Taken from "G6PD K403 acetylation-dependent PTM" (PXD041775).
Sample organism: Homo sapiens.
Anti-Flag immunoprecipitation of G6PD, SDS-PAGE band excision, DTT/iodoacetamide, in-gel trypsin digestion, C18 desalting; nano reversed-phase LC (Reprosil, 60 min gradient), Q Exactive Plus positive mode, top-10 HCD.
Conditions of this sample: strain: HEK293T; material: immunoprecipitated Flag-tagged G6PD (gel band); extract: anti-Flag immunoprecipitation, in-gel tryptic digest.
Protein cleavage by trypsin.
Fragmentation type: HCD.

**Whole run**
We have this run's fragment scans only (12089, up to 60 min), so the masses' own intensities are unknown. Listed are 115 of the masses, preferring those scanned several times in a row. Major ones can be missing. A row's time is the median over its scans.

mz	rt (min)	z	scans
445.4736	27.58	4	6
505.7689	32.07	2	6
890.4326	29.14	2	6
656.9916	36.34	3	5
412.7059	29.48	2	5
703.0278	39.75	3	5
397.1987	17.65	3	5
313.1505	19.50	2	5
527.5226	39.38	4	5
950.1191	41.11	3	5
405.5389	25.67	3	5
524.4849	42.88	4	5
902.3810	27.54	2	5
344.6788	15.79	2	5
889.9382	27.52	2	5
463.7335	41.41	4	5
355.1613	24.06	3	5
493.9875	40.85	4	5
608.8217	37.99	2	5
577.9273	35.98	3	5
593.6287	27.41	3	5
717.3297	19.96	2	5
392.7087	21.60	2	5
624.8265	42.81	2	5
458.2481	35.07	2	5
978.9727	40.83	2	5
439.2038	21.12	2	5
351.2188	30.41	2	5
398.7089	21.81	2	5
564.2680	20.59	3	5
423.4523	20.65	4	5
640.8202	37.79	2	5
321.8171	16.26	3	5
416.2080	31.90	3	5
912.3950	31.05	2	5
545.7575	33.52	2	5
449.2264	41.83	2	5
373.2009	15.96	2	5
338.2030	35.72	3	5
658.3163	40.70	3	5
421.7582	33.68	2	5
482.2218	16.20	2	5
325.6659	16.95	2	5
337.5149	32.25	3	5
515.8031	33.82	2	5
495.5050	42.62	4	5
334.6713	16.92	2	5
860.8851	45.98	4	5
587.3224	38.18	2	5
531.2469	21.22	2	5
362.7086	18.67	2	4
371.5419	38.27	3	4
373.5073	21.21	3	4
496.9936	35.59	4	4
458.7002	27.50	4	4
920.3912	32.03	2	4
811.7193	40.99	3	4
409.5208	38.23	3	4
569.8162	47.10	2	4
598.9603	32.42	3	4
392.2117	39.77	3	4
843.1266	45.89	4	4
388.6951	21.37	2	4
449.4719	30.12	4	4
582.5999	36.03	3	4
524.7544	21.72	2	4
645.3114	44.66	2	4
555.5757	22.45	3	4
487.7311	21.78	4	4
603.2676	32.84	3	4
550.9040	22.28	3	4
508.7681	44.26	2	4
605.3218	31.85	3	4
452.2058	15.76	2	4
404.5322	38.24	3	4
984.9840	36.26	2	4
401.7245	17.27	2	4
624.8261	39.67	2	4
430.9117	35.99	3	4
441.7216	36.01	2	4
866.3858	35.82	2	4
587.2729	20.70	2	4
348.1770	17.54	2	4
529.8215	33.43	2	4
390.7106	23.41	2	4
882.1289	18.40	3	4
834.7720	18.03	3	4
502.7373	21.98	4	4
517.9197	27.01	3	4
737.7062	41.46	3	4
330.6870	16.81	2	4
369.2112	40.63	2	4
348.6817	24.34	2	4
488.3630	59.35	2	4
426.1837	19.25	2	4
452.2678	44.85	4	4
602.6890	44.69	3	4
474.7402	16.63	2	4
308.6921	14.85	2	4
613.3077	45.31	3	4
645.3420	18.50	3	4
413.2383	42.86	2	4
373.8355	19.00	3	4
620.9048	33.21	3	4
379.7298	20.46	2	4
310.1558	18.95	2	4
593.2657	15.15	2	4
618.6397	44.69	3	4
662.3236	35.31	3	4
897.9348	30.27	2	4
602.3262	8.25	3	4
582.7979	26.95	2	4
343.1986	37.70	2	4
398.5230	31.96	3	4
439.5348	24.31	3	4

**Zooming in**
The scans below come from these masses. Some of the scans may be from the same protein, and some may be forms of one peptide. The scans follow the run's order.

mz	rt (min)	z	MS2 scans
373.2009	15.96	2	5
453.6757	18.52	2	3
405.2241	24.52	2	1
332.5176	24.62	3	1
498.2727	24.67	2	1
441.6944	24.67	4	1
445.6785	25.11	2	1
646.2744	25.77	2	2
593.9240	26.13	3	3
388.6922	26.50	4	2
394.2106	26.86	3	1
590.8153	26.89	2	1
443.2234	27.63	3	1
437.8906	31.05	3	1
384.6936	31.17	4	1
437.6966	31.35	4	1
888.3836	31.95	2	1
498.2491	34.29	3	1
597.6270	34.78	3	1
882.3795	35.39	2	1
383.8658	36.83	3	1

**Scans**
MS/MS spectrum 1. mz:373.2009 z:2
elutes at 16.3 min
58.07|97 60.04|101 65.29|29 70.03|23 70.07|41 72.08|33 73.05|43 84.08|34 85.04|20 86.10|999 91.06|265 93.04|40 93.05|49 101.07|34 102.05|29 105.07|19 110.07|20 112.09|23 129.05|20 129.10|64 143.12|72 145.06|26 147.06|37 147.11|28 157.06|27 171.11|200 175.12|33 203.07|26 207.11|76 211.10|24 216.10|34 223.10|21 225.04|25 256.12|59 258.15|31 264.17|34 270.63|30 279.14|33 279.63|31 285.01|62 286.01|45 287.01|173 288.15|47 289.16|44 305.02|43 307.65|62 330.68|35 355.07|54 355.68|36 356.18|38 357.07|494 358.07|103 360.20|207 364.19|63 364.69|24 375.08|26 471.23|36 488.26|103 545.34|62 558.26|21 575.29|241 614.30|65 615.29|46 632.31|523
Ions assigned: 175.12 (y1), 289.16 (y2), 360.20 (y3), 488.26 (y4), 575.29 (y5), 288.15 (y5++), 632.31 (y6), 171.11 (b2), 258.15 (b3), 471.23 (y4-NH3), 558.26 (y5-NH3), 279.14 (y5-H2O++), 279.63 (y5-NH3++), 614.30 (y6-H2O), 615.29 (y6-NH3), 307.65 (y6-H2O++), 143.12 (a2), 364.19 (precursor-H2O++), 364.69 (precursor-NH3++), 145.06 (internal GS), 216.10 (internal SQ), 60.04 (S immonium), 86.10 (L/I immonium), 101.07 (Q immonium), 112.09 (R-NH3 immonium)
Proposed peptides:
#1 LGSQANR | confident, 99%
Source protein: Glucose-6-phosphate 1-dehydrogenase (G6PD, P11413)

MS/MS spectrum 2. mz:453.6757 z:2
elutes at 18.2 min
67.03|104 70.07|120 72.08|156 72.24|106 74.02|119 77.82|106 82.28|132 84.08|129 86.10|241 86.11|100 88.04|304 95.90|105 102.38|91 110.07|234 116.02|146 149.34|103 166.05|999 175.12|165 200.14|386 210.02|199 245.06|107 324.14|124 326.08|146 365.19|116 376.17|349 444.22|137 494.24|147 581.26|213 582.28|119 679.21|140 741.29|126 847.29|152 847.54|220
Ions assigned: 166.05 (y1), 326.08 (y2), 679.21 (y5), 365.19 (b3), 494.24 (b4), 581.26 (b5), 741.29 (b6), 200.14 (a2), 86.10 (L/I immonium), 110.07 (H immonium)
Proposed peptides:
#1 NIHESC(cam)M(ox) | confident, 99%
Source protein: Glucose-6-phosphate 1-dehydrogenase (G6PD, P11413)

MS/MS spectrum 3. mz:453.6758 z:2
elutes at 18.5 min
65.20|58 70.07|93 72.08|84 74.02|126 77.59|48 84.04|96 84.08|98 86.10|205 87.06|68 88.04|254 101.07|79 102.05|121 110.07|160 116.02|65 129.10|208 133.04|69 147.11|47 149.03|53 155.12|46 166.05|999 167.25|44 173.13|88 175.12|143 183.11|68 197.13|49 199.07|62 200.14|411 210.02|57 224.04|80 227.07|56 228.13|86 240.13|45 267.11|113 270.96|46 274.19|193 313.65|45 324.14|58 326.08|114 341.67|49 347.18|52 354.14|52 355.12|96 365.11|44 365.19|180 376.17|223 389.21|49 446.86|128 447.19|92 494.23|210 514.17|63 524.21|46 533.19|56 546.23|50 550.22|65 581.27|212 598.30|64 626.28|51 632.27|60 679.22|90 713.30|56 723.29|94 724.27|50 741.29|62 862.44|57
The same precursor as scan 2 and at about the same time. Recurring here: that scan's b3, b4, b5, y1, y2 and y5.
Ions assigned: 166.05 (y1), 326.08 (y2), 679.22 (y5), 228.13 (b2), 365.19 (b3), 494.23 (b4), 581.27 (b5), 347.18 (b3-H2O), 723.29 (b6-H2O), 724.27 (b6-NH3), 87.06 (a1), 200.14 (a2), 267.11 (internal HE), 354.14 (internal HES), 514.17 (internal HESC(cam)), 84.04 (E-H2O immonium), 86.10 (L/I immonium), 102.05 (E immonium), 110.07 (H immonium), 133.04 (C(cam) immonium)
Proposed peptides:
#1 NIHESC(cam)M(ox) | confident, 98%
Source protein: Glucose-6-phosphate 1-dehydrogenase (G6PD, P11413)

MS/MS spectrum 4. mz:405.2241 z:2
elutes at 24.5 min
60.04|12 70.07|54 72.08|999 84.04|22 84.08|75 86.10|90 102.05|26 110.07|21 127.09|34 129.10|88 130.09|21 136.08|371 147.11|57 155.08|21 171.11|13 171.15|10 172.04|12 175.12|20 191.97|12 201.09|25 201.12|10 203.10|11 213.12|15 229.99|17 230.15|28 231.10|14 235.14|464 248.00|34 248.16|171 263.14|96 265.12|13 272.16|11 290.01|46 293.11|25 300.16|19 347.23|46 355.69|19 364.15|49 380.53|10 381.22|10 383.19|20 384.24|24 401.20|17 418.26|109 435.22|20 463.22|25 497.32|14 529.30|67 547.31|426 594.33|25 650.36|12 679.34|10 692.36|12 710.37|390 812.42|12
Ions assigned: 147.11 (y1), 248.16 (y2), 347.23 (y3), 418.26 (y4), 547.31 (y5), 710.37 (y6), 355.69 (y6++), 263.14 (b2), 463.22 (b4), 129.10 (y1-H2O), 130.09 (y1-NH3), 230.15 (y2-H2O), 201.12 (y4-NH3++), 529.30 (y5-H2O), 692.36 (y6-H2O), 235.14 (a2), 435.22 (a4), 171.11 (internal AV), 201.09 (internal EA), 265.12 (internal YE-CO), 272.16 (internal AVT), 293.11 (internal YE), 300.16 (internal EAV), 364.15 (internal YEA), 401.20 (internal EAVT), 72.08 (V immonium), 84.04 (E-H2O immonium), 84.08 (K-NH3 immonium), 102.05 (E immonium), 136.08 (Y immonium)
Proposed peptides:
#1 VYEAVTK | confident, 99%
Source protein: Glucose-6-phosphate 1-dehydrogenase (G6PD, P11413)

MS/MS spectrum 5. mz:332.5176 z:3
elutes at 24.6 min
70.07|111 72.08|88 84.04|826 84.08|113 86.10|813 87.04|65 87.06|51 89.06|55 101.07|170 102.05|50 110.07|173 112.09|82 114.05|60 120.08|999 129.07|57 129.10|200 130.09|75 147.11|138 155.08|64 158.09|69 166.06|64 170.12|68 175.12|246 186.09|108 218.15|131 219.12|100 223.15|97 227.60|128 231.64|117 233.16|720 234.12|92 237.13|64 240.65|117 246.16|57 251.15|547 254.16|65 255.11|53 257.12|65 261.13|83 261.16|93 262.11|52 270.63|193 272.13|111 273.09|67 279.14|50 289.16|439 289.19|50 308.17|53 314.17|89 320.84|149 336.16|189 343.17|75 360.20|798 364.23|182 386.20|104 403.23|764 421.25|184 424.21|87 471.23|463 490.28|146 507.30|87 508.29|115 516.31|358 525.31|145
Relative to scan 1, this peptide measures about 250.14 Da heavier. Recurring here: scan 1's y1, y2 and y3. Moved by the same mass: that scan's b2 to 421.25 (b4 here).
Ions assigned: 175.12 (y1), 289.16 (y2), 360.20 (y3), 251.15 (b2), 364.23 (b3), 421.25 (b4), 158.09 (y1-NH3), 272.13 (y2-NH3), 343.17 (y3-NH3), 471.23 (y4-NH3), 279.14 (y5-H2O++), 490.28 (b5-H2O), 223.15 (a2), 308.17 (internal HLG), 386.20 (internal LGSQ), 84.04 (Q-NH3 immonium), 86.10 (L/I immonium), 87.06 (N immonium), 101.07 (Q immonium), 110.07 (H immonium), 112.09 (R-NH3 immonium)
Proposed peptides:
#1 LHLGSQANR | confident, 99%
Source protein: Glucose-6-phosphate 1-dehydrogenase (G6PD, P11413)

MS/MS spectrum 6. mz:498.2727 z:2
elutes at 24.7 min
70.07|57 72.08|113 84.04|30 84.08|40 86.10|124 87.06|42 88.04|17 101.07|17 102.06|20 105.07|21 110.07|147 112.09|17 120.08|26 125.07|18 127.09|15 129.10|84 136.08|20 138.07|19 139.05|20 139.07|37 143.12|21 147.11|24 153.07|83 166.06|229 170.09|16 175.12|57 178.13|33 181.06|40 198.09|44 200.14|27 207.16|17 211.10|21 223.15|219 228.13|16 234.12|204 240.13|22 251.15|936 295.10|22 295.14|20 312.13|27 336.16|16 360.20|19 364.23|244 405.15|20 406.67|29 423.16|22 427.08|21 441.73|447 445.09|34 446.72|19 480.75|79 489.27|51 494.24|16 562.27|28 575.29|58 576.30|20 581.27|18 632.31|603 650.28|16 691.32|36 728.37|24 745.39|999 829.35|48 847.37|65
Same neutral mass as scan 5, in a different charge state and at about the same time. Shared peaks include scan 5's b2, b3, y1 and y3.
Ions assigned: 175.12 (y1), 360.20 (y3), 575.29 (y5), 632.31 (y6), 745.39 (y7), 441.73 (y8++), 251.15 (b2), 364.23 (b3), 728.37 (y7-NH3), 223.15 (a2), 489.27 (precursor-H2O++), 84.04 (Q-NH3 immonium), 86.10 (L/I immonium), 87.06 (N immonium), 101.07 (Q immonium), 110.07 (H immonium), 112.09 (R-NH3 immonium)
Proposed peptides:
#1 LHLGSQANR | confident, 99%
Source protein: Glucose-6-phosphate 1-dehydrogenase (G6PD, P11413)

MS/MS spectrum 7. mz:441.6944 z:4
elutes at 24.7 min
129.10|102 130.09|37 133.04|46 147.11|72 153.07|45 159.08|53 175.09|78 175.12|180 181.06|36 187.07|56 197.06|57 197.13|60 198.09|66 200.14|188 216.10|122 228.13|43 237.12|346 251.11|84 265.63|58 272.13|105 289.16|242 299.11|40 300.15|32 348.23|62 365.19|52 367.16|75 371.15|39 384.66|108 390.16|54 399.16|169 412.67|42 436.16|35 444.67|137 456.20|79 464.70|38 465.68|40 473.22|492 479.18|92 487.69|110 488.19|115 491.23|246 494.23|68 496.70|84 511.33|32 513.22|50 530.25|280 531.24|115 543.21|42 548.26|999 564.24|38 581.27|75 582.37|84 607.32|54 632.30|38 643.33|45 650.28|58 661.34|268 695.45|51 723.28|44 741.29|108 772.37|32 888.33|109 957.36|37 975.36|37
Against scan 3, the neutral mass is about 857.41 Da heavier. Shared peaks include that scan's b2, b3, b4 and b5.
Ions assigned: 175.12 (y1), 289.16 (y2), 491.23 (y3), 548.26 (y4), 661.34 (y5), 228.13 (b2), 365.19 (b3), 494.23 (b4), 581.27 (b5), 741.29 (b6), 371.15 (b6++), 888.33 (b7), 444.67 (b7++), 975.36 (b8), 488.19 (b8++), 272.13 (y2-NH3), 473.22 (y3-H2O), 530.25 (y4-H2O), 772.37 (y6-NH3), 564.24 (b5-NH3), 723.28 (b6-H2O), 436.16 (b7-NH3++), 957.36 (b8-H2O), 479.18 (b8-H2O++), 543.21 (b9-H2O++), 200.14 (a2), 198.09 (internal SQ-H2O), 216.10 (internal SQ), 133.04 (C(cam) immonium)
Proposed peptides:
#1 NIHESC(cam)M(ox)SQIGW(ox)NR | fairly confident, 90%
Source protein: Glucose-6-phosphate 1-dehydrogenase (G6PD, P11413)

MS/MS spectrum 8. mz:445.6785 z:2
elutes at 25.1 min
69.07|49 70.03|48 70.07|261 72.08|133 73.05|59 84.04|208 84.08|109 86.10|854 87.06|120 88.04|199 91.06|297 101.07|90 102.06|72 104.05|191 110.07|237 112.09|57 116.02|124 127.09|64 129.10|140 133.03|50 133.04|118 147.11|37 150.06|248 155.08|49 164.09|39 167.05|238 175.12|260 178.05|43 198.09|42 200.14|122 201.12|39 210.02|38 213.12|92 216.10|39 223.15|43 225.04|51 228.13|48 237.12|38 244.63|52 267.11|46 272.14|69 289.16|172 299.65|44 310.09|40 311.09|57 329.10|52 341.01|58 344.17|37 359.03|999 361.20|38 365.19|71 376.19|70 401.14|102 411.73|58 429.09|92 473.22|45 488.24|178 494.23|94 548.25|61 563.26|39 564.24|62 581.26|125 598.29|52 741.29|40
Relative to scan 2, this peptide measures about 15.99 Da lighter. The peaks in common include scan 2's b3, b4, b5 and b6. Shifted by that mass: scan 2's y1 to 150.06, y2 to 310.09.
Ions assigned: 150.06 (y1), 310.09 (y2), 228.13 (b2), 365.19 (b3), 494.23 (b4), 581.26 (b5), 741.29 (b6), 563.26 (b5-H2O), 564.24 (b5-NH3), 87.06 (a1), 200.14 (a2), 84.04 (E-H2O immonium), 86.10 (L/I immonium), 102.06 (E immonium), 104.05 (M immonium), 110.07 (H immonium), 133.04 (C(cam) immonium)
Proposed peptides:
#1 NIHESC(cam)M | tentative, 55%
#2 anything else | tentative, 45%
Source protein: Glucose-6-phosphate 1-dehydrogenase (G6PD, P11413), if the peptide is right

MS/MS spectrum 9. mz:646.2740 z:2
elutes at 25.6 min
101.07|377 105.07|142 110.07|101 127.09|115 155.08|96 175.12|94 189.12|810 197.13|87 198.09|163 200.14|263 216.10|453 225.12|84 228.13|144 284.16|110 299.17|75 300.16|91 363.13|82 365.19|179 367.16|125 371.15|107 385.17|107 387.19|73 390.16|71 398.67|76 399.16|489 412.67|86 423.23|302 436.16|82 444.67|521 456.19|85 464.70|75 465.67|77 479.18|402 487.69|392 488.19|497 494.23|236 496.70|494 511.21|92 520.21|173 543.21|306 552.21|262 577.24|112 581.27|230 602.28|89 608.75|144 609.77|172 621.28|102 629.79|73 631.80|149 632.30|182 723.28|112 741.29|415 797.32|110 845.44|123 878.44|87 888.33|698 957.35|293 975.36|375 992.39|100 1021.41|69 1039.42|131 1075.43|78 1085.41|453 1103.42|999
Relative to scan 3, the neutral mass is about 385.20 Da heavier. Shared peaks include that scan's b2, b3, b4 and b5.
Ions assigned: 189.12 (y2), 228.13 (b2), 365.19 (b3), 494.23 (b4), 581.27 (b5), 741.29 (b6), 371.15 (b6++), 888.33 (b7), 444.67 (b7++), 975.36 (b8), 488.19 (b8++), 1103.42 (b9), 552.21 (b9++), 608.75 (b10++), 299.17 (y3-H2O), 387.19 (y4-NH3), 723.28 (b6-H2O), 436.16 (b7-NH3++), 957.35 (b8-H2O), 479.18 (b8-H2O++), 1039.42 (b9-CH4SO), 1085.41 (b9-H2O), 543.21 (b9-H2O++), 200.14 (a2), 1075.43 (a9), 198.09 (internal SQ-H2O), 216.10 (internal SQ), 363.13 (internal M(ox)SQ), 101.07 (Q immonium), 110.07 (H immonium)
Proposed peptides:
#1 NIHESC(cam)M(ox)SQIG | confident, 99%
Source protein: Glucose-6-phosphate 1-dehydrogenase (G6PD, P11413)

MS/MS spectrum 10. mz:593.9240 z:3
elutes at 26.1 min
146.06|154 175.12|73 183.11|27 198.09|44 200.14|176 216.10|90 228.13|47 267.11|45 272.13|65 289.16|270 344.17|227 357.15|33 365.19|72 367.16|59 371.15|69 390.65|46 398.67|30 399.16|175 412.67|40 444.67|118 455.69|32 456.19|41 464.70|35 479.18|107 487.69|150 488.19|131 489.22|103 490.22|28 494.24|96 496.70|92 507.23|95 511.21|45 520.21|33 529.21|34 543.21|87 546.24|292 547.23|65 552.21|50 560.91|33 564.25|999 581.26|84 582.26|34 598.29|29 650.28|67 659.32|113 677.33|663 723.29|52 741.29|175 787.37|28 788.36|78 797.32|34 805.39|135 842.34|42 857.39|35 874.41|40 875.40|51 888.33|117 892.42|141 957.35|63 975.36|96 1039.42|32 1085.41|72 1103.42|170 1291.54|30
Relative to scan 7, this peptide measures about 16.00 Da heavier. Shared peaks include that scan's b6, b6++, b7, b7++, b8, b8++, y1 and y2. Shifted by that mass: that scan's y3 to 507.23, y4 to 564.25, y5 to 677.33.
Ions assigned: 175.12 (y1), 289.16 (y2), 507.23 (y3), 564.25 (y4), 677.33 (y5), 805.39 (y6), 892.42 (y7), 228.13 (b2), 365.19 (b3), 494.24 (b4), 581.26 (b5), 741.29 (b6), 371.15 (b6++), 888.33 (b7), 444.67 (b7++), 975.36 (b8), 488.19 (b8++), 1103.42 (b9), 552.21 (b9++), 272.13 (y2-NH3), 489.22 (y3-H2O), 546.24 (y4-H2O), 788.36 (y6-NH3), 874.41 (y7-H2O), 875.40 (y7-NH3), 723.29 (b6-H2O), 957.35 (b8-H2O), 479.18 (b8-H2O++), 1039.42 (b9-CH4SO), 1085.41 (b9-H2O), 543.21 (b9-H2O++), 200.14 (a2), 198.09 (internal SQ-H2O), 216.10 (internal SQ), 267.11 (internal HE)
Proposed peptides:
#1 NIHESC(cam)M(ox)SQIGW(diox)NR | fairly confident, 90%
Source protein: Glucose-6-phosphate 1-dehydrogenase (G6PD, P11413)

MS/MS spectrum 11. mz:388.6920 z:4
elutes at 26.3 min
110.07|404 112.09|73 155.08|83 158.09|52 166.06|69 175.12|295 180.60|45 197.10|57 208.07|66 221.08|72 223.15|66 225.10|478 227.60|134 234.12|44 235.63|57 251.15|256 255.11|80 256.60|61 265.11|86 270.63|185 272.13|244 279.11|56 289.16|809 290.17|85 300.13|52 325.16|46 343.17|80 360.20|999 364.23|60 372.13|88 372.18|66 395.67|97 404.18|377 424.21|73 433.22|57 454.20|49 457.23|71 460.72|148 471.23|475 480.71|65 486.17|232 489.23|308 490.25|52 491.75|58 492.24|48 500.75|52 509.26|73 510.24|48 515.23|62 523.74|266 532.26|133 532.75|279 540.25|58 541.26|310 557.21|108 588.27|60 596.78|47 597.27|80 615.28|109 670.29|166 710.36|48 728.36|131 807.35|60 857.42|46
Relative to scan 5, this peptide measures about 556.21 Da heavier. Shared peaks include scan 5's y1, y2 and y3. Moved by the same mass: that scan's b2 to 807.35 (b7 here).
Ions assigned: 175.12 (y1), 289.16 (y2), 360.20 (y3), 180.60 (y3++), 225.10 (b2), 372.13 (b3), 486.17 (b4), 557.21 (b5), 279.11 (b5++), 670.29 (b6), 807.35 (b7), 404.18 (b7++), 460.72 (b8++), 489.23 (b9++), 532.75 (b10++), 596.78 (b11++), 158.09 (y1-NH3), 272.13 (y2-NH3), 343.17 (y3-NH3), 471.23 (y4-NH3), 615.28 (y6-NH3), 728.36 (y7-NH3), 433.22 (y8-NH3++), 395.67 (b7-NH3++), 480.71 (b9-NH3++), 523.74 (b10-H2O++), 197.10 (a2), 223.15 (internal LH-CO), 251.15 (internal LH), 364.23 (internal LHL), 110.07 (H immonium), 112.09 (R-NH3 immonium)
Proposed peptides:
#1 SHM(ox)NALHLGSQANR | confident, 99%
Source protein: Glucose-6-phosphate 1-dehydrogenase (G6PD, P11413)

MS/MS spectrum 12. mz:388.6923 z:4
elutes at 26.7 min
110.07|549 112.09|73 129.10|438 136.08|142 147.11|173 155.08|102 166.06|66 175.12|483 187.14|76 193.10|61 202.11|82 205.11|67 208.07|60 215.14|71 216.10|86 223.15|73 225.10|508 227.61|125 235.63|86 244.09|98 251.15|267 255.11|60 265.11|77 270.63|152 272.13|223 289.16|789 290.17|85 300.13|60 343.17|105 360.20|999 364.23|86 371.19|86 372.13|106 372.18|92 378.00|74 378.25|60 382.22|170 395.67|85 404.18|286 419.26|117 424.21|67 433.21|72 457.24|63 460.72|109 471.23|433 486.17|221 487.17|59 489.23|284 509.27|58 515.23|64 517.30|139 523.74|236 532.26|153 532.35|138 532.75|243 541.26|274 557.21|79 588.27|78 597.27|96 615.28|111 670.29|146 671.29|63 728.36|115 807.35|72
The same precursor as scan 11 and at about the same time. The peaks in common include scan 11's b7, b7++, b8++, b9++, b10++, y1, y2 and y3.
Ions assigned: 175.12 (y1), 289.16 (y2), 360.20 (y3), 225.10 (b2), 372.13 (b3), 486.17 (b4), 557.21 (b5), 670.29 (b6), 807.35 (b7), 404.18 (b7++), 460.72 (b8++), 489.23 (b9++), 532.75 (b10++), 272.13 (y2-NH3), 343.17 (y3-NH3), 471.23 (y4-NH3), 615.28 (y6-NH3), 728.36 (y7-NH3), 433.21 (y8-NH3++), 395.67 (b7-NH3++), 523.74 (b10-H2O++), 588.27 (b11-NH3++), 216.10 (internal SQ), 223.15 (internal LH-CO), 251.15 (internal LH), 364.23 (internal LHL), 110.07 (H immonium), 112.09 (R-NH3 immonium)
Proposed peptides:
#1 SHM(ox)NALHLGSQANR | confident, 99%
Source protein: Glucose-6-phosphate 1-dehydrogenase (G6PD, P11413)

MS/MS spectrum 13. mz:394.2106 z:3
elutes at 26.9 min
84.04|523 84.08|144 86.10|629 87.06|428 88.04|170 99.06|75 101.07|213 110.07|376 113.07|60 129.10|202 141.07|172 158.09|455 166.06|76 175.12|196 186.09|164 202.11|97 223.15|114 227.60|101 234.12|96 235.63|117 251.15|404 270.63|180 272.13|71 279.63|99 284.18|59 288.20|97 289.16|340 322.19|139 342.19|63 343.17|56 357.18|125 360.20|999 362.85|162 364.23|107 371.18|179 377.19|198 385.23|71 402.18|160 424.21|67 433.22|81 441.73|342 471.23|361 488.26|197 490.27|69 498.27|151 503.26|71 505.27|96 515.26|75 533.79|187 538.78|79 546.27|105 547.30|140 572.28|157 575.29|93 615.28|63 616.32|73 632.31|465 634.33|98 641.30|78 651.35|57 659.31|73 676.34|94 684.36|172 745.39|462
Against scan 5, the neutral mass is about 185.08 Da heavier. The peaks in common include scan 5's y1, y2 and y3.
Ions assigned: 175.12 (y1), 289.16 (y2), 360.20 (y3), 488.26 (y4), 575.29 (y5), 632.31 (y6), 745.39 (y7), 441.73 (y8++), 498.27 (y9++), 533.79 (y10++), 186.09 (b2), 272.13 (y2-NH3), 342.19 (y3-H2O), 343.17 (y3-NH3), 471.23 (y4-NH3), 279.63 (y5-NH3++), 615.28 (y6-NH3), 433.22 (y8-NH3++), 676.34 (b7-NH3), 87.06 (a1), 158.09 (a2), 223.15 (internal LH-CO), 251.15 (internal LH), 322.19 (internal ALH), 364.23 (internal LHL), 84.04 (Q-NH3 immonium), 86.10 (L/I immonium), 101.07 (Q immonium), 110.07 (H immonium)
Proposed peptides:
#1 NALHLGSQANR | confident, 99%
Source protein: Glucose-6-phosphate 1-dehydrogenase (G6PD, P11413)

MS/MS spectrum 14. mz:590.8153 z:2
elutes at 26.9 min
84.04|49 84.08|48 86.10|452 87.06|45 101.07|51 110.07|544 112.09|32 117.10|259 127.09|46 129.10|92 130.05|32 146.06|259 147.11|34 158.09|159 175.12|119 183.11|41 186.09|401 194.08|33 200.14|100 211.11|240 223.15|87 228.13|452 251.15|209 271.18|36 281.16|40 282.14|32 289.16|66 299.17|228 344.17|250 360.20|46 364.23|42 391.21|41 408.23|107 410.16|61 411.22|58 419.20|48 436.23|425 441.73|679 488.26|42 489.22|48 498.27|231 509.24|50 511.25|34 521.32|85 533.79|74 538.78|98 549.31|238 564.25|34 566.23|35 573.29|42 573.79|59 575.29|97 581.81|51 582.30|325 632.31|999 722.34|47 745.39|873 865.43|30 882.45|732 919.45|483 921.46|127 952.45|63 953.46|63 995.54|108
The same neutral mass as scan 13, at another charge and at about the same time. Shared peaks include scan 13's y3, y4, y5, y6, y7, y8++, y9++ and y10++.
Ions assigned: 175.12 (y1), 289.16 (y2), 360.20 (y3), 488.26 (y4), 575.29 (y5), 632.31 (y6), 745.39 (y7), 882.45 (y8), 441.73 (y8++), 995.54 (y9), 498.27 (y9++), 533.79 (y10++), 186.09 (b2), 299.17 (b3), 436.23 (b4), 549.31 (b5), 411.22 (b8++), 865.43 (y8-NH3), 281.16 (b3-H2O), 282.14 (b3-NH3), 419.20 (b4-NH3), 87.06 (a1), 158.09 (a2), 271.18 (a3), 408.23 (a4), 521.32 (a5), 581.81 (precursor-H2O++), 582.30 (precursor-NH3++), 223.15 (internal LH-CO), 251.15 (internal LH), 364.23 (internal LHL), 84.04 (Q-NH3 immonium), 86.10 (L/I immonium), 101.07 (Q immonium), 110.07 (H immonium), 112.09 (R-NH3 immonium)
Proposed peptides:
#1 NALHLGSQANR | confident, 99%
Source protein: Glucose-6-phosphate 1-dehydrogenase (G6PD, P11413)

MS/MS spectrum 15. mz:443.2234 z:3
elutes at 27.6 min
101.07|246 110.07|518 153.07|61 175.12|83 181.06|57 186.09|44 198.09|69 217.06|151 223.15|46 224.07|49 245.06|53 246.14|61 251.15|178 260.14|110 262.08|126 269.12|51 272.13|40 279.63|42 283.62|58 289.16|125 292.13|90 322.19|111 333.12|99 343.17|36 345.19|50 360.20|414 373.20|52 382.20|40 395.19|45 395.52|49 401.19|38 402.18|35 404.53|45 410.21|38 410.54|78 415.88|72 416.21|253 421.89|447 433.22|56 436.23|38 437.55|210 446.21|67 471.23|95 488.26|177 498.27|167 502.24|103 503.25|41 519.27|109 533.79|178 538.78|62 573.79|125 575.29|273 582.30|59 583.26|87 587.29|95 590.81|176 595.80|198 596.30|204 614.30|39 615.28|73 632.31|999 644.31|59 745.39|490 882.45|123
Compared with scan 11, this peptide measures about 224.09 Da lighter. Recurring here: that scan's y1, y2 and y3. Moved by the same mass, divided by the ion's charge: scan 11's b4 to 262.08 (b2 here), b5 to 333.12 (b3 here), b6 to 446.21 (b4 here), b7 to 583.26 (b5 here), b7++ to 292.13 (b5++ here).
Ions assigned: 175.12 (y1), 289.16 (y2), 360.20 (y3), 488.26 (y4), 575.29 (y5), 632.31 (y6), 745.39 (y7), 373.20 (y7++), 882.45 (y8), 498.27 (y9++), 533.79 (y10++), 590.81 (y11++), 262.08 (b2), 333.12 (b3), 446.21 (b4), 583.26 (b5), 292.13 (b5++), 272.13 (y2-NH3), 343.17 (y3-NH3), 471.23 (y4-NH3), 279.63 (y5-NH3++), 614.30 (y6-H2O), 615.28 (y6-NH3), 433.22 (y8-NH3++), 582.30 (y11-NH3++), 198.09 (b2-CH4SO), 245.06 (b2-NH3), 269.12 (b3-CH4SO), 382.20 (b4-CH4SO), 519.27 (b5-CH4SO), 283.62 (b5-NH3++), 421.89 (precursor-CH4SO+++), 437.55 (precursor-NH3+++), 186.09 (internal NA), 223.15 (internal LH-CO), 251.15 (internal LH), 322.19 (internal ALH), 436.23 (internal NALH), 101.07 (Q immonium), 110.07 (H immonium)
Proposed peptides:
#1 M(ox)NALHLGSQANR | confident, 99%
Source protein: Glucose-6-phosphate 1-dehydrogenase (G6PD, P11413)

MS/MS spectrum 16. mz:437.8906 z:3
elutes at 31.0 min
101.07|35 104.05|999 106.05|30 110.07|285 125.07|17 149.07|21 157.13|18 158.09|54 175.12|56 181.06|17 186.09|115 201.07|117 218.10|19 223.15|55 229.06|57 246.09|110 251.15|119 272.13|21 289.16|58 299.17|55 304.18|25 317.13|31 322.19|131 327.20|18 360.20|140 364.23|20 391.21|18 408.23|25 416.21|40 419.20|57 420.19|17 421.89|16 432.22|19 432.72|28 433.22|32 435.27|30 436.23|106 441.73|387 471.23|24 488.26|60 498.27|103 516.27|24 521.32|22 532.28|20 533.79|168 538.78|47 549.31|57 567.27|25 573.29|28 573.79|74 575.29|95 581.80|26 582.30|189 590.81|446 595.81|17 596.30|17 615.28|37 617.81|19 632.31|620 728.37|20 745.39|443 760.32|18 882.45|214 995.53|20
Relative to scan 15, this peptide measures about 16.00 Da lighter. Shared peaks include that scan's y4, y5, y6, y7, y8, y9++, y10++ and y11++. Shifted by that mass: that scan's b2 to 246.09, b3 to 317.13, b5 to 567.27.
Ions assigned: 175.12 (y1), 289.16 (y2), 360.20 (y3), 488.26 (y4), 575.29 (y5), 632.31 (y6), 745.39 (y7), 882.45 (y8), 441.73 (y8++), 995.53 (y9), 498.27 (y9++), 533.79 (y10++), 590.81 (y11++), 246.09 (b2), 317.13 (b3), 567.27 (b5), 158.09 (y1-NH3), 272.13 (y2-NH3), 471.23 (y4-NH3), 615.28 (y6-NH3), 728.37 (y7-NH3), 432.72 (y8-H2O++), 433.22 (y8-NH3++), 581.80 (y11-H2O++), 582.30 (y11-NH3++), 229.06 (b2-NH3), 218.10 (a2), 432.22 (precursor-NH3+++), 186.09 (internal NA), 223.15 (internal LH-CO), 251.15 (internal LH), 299.17 (internal NAL), 322.19 (internal ALH), 364.23 (internal LHL), 435.27 (internal ALHL), 436.23 (internal NALH), 101.07 (Q immonium), 104.05 (M immonium), 110.07 (H immonium)
Proposed peptides:
#1 MNALHLGSQANR | confident, 99%
Source protein: Glucose-6-phosphate 1-dehydrogenase (G6PD, P11413)

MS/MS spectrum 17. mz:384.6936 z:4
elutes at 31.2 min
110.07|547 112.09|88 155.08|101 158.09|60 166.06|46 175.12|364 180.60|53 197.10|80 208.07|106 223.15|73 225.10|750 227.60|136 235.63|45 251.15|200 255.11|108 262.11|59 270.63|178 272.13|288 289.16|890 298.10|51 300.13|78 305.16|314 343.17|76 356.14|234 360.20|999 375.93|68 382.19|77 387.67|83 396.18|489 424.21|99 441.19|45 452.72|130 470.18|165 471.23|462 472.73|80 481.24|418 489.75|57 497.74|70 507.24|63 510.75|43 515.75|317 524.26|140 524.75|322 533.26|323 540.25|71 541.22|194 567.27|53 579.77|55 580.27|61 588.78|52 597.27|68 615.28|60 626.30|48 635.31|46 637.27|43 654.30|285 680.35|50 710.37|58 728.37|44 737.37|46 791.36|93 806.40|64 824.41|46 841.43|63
Against scan 11, the neutral mass is about 15.99 Da lighter. Shared peaks include scan 11's b2, y1, y2, y3 and y3++. Shifted by that mass: that scan's b3 to 356.14, b4 to 470.18, b5 to 541.22, b6 to 654.30, b7 to 791.36.
Ions assigned: 175.12 (y1), 289.16 (y2), 360.20 (y3), 180.60 (y3++), 225.10 (b2), 356.14 (b3), 470.18 (b4), 541.22 (b5), 654.30 (b6), 791.36 (b7), 396.18 (b7++), 452.72 (b8++), 481.24 (b9++), 524.75 (b10++), 588.78 (b11++), 158.09 (y1-NH3), 272.13 (y2-NH3), 343.17 (y3-NH3), 471.23 (y4-NH3), 615.28 (y6-NH3), 728.37 (y7-NH3), 489.75 (y9-NH3++), 637.27 (b6-NH3), 387.67 (b7-NH3++), 472.73 (b9-NH3++), 515.75 (b10-H2O++), 579.77 (b11-H2O++), 580.27 (b11-NH3++), 197.10 (a2), 626.30 (a6), 223.15 (internal LH-CO), 251.15 (internal LH), 110.07 (H immonium), 112.09 (R-NH3 immonium)
Proposed peptides:
#1 SHMNALHLGSQANR | confident, 99%
Source protein: Glucose-6-phosphate 1-dehydrogenase (G6PD, P11413)

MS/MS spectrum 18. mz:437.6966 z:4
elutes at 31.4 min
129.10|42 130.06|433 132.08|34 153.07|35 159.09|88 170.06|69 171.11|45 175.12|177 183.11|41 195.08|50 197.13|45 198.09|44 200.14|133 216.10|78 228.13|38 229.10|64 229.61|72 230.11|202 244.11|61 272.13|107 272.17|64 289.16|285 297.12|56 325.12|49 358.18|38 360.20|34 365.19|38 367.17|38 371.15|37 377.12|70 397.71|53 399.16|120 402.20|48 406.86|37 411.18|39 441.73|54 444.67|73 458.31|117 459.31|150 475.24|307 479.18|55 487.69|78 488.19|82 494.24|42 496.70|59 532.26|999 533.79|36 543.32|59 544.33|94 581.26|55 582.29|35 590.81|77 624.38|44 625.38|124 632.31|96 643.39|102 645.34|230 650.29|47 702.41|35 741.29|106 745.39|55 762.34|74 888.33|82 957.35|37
Relative to scan 7, the neutral mass is about 15.99 Da lighter. The peaks in common include scan 7's b5, b6, b6++, b7, b7++, b8++, y1 and y2. Shifted by that mass: that scan's y3 to 475.24, y4 to 532.26, y5 to 645.34.
Ions assigned: 175.12 (y1), 289.16 (y2), 475.24 (y3), 532.26 (y4), 645.34 (y5), 228.13 (b2), 365.19 (b3), 494.24 (b4), 581.26 (b5), 741.29 (b6), 371.15 (b6++), 888.33 (b7), 444.67 (b7++), 488.19 (b8++), 272.13 (y2-NH3), 229.61 (y3-NH3++), 957.35 (b8-H2O), 479.18 (b8-H2O++), 200.14 (a2), 171.11 (internal IG), 198.09 (internal SQ-H2O), 216.10 (internal SQ), 244.11 (internal GW), 159.09 (W immonium)
Proposed peptides:
#1 NIHESC(cam)M(ox)SQIGWNR | confident, 99%
Source protein: Glucose-6-phosphate 1-dehydrogenase (G6PD, P11413)

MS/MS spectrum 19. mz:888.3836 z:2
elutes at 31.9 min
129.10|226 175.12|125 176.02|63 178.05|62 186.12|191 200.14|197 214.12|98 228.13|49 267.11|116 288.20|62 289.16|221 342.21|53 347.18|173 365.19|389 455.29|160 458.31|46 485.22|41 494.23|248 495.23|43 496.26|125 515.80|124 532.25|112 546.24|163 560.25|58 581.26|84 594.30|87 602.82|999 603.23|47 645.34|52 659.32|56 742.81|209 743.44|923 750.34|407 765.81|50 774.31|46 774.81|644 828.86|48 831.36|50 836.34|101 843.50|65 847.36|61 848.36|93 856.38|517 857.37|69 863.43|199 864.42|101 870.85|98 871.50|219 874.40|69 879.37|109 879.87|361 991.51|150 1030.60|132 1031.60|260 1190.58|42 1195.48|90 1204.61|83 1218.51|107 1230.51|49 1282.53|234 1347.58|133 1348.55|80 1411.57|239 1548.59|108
Compared with scan 7, this peptide measures about 12.00 Da heavier. Shared peaks include scan 7's b2, b3, b4, b5, y1 and y2.
Ions assigned: 175.12 (y1), 289.16 (y2), 532.25 (y4), 645.34 (y5), 1195.48 (y9), 1282.53 (y10), 1411.57 (y11), 774.81 (y12++), 831.36 (y13++), 228.13 (b2), 365.19 (b3), 494.23 (b4), 581.26 (b5), 742.81 (y12-CH4SO++), 765.81 (y12-H2O++), 347.18 (b3-H2O), 200.14 (a2), 856.38 (precursor-CH4SO++), 879.37 (precursor-H2O++), 879.87 (precursor-NH3++)
Proposed peptides:
#1 NIHESC(cam)M(ox)S(fo)QIGWNR | fairly confident, 85%
#2 anything else | doubtful, 15%
Source protein: Glucose-6-phosphate 1-dehydrogenase (G6PD, P11413)

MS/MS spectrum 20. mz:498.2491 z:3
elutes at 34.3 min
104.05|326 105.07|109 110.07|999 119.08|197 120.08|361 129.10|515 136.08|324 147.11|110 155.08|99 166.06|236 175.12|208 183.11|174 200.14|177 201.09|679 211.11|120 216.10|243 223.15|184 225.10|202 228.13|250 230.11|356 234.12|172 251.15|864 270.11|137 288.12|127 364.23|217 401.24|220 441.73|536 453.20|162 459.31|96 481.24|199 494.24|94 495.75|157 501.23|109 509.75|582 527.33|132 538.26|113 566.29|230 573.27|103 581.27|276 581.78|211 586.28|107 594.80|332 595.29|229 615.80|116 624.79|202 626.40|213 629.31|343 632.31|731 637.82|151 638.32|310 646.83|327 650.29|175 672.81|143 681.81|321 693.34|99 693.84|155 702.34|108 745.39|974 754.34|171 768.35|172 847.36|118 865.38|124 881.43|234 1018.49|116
Ions assigned: 228.13 (b2), 768.35 (b7), 881.43 (b8), 1018.49 (b9), 509.75 (b9++), 566.29 (b10++), 594.80 (b11++), 638.32 (b12++), 702.34 (b13++), 201.09 (y2-NH3), 288.12 (y3-NH3), 581.27 (y11-NH3++), 624.79 (y12-NH3++), 681.81 (y13-NH3++), 211.11 (b2-NH3), 501.23 (b9-NH3++), 586.28 (b11-NH3++), 629.31 (b12-H2O++), 693.34 (b13-H2O++), 693.84 (b13-NH3++), 200.14 (a2), 364.23 (internal LHL), 104.05 (M immonium), 110.07 (H immonium)
Proposed peptides:
#1 LNSHMNALHLGSQA | confident, 99%
Source protein: Glucose-6-phosphate 1-dehydrogenase (G6PD, P11413)

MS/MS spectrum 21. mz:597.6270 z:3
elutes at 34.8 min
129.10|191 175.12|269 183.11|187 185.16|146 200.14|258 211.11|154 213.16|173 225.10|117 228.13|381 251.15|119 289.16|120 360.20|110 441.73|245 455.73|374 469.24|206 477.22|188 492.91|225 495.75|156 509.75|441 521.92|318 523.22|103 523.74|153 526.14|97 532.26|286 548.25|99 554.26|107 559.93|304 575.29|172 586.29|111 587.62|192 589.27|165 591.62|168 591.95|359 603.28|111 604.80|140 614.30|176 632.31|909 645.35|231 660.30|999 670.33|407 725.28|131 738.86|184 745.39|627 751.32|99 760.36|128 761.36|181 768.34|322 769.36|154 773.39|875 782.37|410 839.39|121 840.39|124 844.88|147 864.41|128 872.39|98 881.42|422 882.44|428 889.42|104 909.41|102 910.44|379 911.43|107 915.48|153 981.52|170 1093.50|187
Relative to scan 17, this peptide measures about 255.11 Da heavier. The peaks in common include scan 17's y1, y2 and y3.
Ions assigned: 175.12 (y1), 289.16 (y2), 360.20 (y3), 603.28 (y5), 660.30 (y6), 773.39 (y7), 910.44 (y8), 455.73 (y8++), 604.80 (y11++), 670.33 (y12++), 738.86 (y13++), 492.91 (y13+++), 782.37 (y14++), 521.92 (y14+++), 839.39 (y15++), 559.93 (y15+++), 228.13 (b2), 768.34 (b7), 881.42 (b8), 509.75 (b9++), 211.11 (b2-NH3), 751.32 (b7-NH3), 864.41 (b8-NH3), 586.29 (b11-NH3++), 200.14 (a2), 591.62 (precursor-H2O+++), 591.95 (precursor-NH3+++), 225.10 (internal SH), 251.15 (internal LH)
Proposed peptides:
#1 LNSHMNALHLGS(fo)QANR | leaning, 80%
#2 anything else | doubtful, 20%
Source protein: Glucose-6-phosphate 1-dehydrogenase (G6PD, P11413), if the peptide is right

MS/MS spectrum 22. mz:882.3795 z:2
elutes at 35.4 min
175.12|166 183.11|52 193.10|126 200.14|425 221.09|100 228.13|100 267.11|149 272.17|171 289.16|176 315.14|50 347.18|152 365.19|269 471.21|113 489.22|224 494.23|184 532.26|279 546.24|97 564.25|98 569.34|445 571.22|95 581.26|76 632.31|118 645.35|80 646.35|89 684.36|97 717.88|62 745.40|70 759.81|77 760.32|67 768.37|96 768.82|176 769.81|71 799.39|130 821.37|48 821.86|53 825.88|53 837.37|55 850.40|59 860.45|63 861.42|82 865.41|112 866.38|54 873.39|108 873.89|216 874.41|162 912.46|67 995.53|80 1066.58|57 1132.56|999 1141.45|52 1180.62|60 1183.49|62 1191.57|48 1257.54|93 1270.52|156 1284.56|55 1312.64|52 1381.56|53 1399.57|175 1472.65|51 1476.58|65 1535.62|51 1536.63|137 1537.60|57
Ions assigned: no ion series assigned
Proposed peptides: unidentified

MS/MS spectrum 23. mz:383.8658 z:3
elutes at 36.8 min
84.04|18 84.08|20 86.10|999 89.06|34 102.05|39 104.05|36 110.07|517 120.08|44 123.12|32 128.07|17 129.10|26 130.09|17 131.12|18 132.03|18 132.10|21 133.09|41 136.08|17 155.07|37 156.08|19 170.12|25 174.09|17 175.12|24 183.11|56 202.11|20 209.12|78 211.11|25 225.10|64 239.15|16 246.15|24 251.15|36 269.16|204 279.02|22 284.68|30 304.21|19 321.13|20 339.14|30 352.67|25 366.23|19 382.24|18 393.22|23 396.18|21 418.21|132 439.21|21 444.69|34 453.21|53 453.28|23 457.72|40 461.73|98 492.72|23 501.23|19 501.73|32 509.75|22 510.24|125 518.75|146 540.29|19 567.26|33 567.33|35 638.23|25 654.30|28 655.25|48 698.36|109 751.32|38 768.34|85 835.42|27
Ions assigned: 132.10 (y1), 269.16 (y2), 382.24 (y3), 453.28 (y4), 567.33 (y5), 698.36 (y6), 835.42 (y7), 418.21 (y7++), 461.73 (y8++), 518.75 (y9++), 768.34 (b7), 509.75 (b9++), 251.15 (y2-H2O), 510.24 (y9-NH3++), 211.11 (b2-NH3), 751.32 (b7-NH3), 501.23 (b9-NH3++), 225.10 (internal SH), 321.13 (internal NSH-H2O), 339.14 (internal NSH), 86.10 (L/I immonium), 104.05 (M immonium), 110.07 (H immonium)
Proposed peptides:
#1 LNSHMNALHL | confident, 99%
Source protein: Glucose-6-phosphate 1-dehydrogenase (G6PD, P11413)

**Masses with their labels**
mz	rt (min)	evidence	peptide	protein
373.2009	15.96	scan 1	LGSQANR	G6PD
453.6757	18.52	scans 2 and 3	NIHESC(cam)M(ox)	G6PD
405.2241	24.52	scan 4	VYEAVTK	G6PD
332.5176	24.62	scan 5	LHLGSQANR	G6PD
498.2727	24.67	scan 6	LHLGSQANR	G6PD
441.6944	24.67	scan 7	NIHESC(cam)M(ox)SQIGW(ox)NR	G6PD
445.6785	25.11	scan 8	NIHESC(cam)M (uncertain)	G6PD, if the peptide is right
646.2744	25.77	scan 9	NIHESC(cam)M(ox)SQIG	G6PD
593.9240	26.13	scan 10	NIHESC(cam)M(ox)SQIGW(diox)NR	G6PD
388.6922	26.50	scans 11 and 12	SHM(ox)NALHLGSQANR	G6PD
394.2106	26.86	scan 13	NALHLGSQANR	G6PD
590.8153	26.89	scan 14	NALHLGSQANR	G6PD
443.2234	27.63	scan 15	M(ox)NALHLGSQANR	G6PD
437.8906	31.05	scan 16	MNALHLGSQANR	G6PD
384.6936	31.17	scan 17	SHMNALHLGSQANR	G6PD
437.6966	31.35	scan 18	NIHESC(cam)M(ox)SQIGWNR	G6PD
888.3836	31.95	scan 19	NIHESC(cam)M(ox)S(fo)QIGWNR	G6PD
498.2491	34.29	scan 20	LNSHMNALHLGSQA	G6PD
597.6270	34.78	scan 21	LNSHMNALHLGS(fo)QANR (uncertain)	G6PD, if the peptide is right
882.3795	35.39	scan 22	not assigned	-
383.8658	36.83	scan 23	LNSHMNALHL	G6PD

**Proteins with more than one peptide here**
- Scans 1, 2, 3, 4, 5, 6, 7, 9, 10, 11, 12, 13, 14, 15, 16, 17, 18, 19, 20 and 23: 11 peptides of Glucose-6-phosphate 1-dehydrogenase (G6PD, P11413). These scans cover residues 121-136 and 146-166 of its 515 residues. Scans 8 and 21 may belong here too.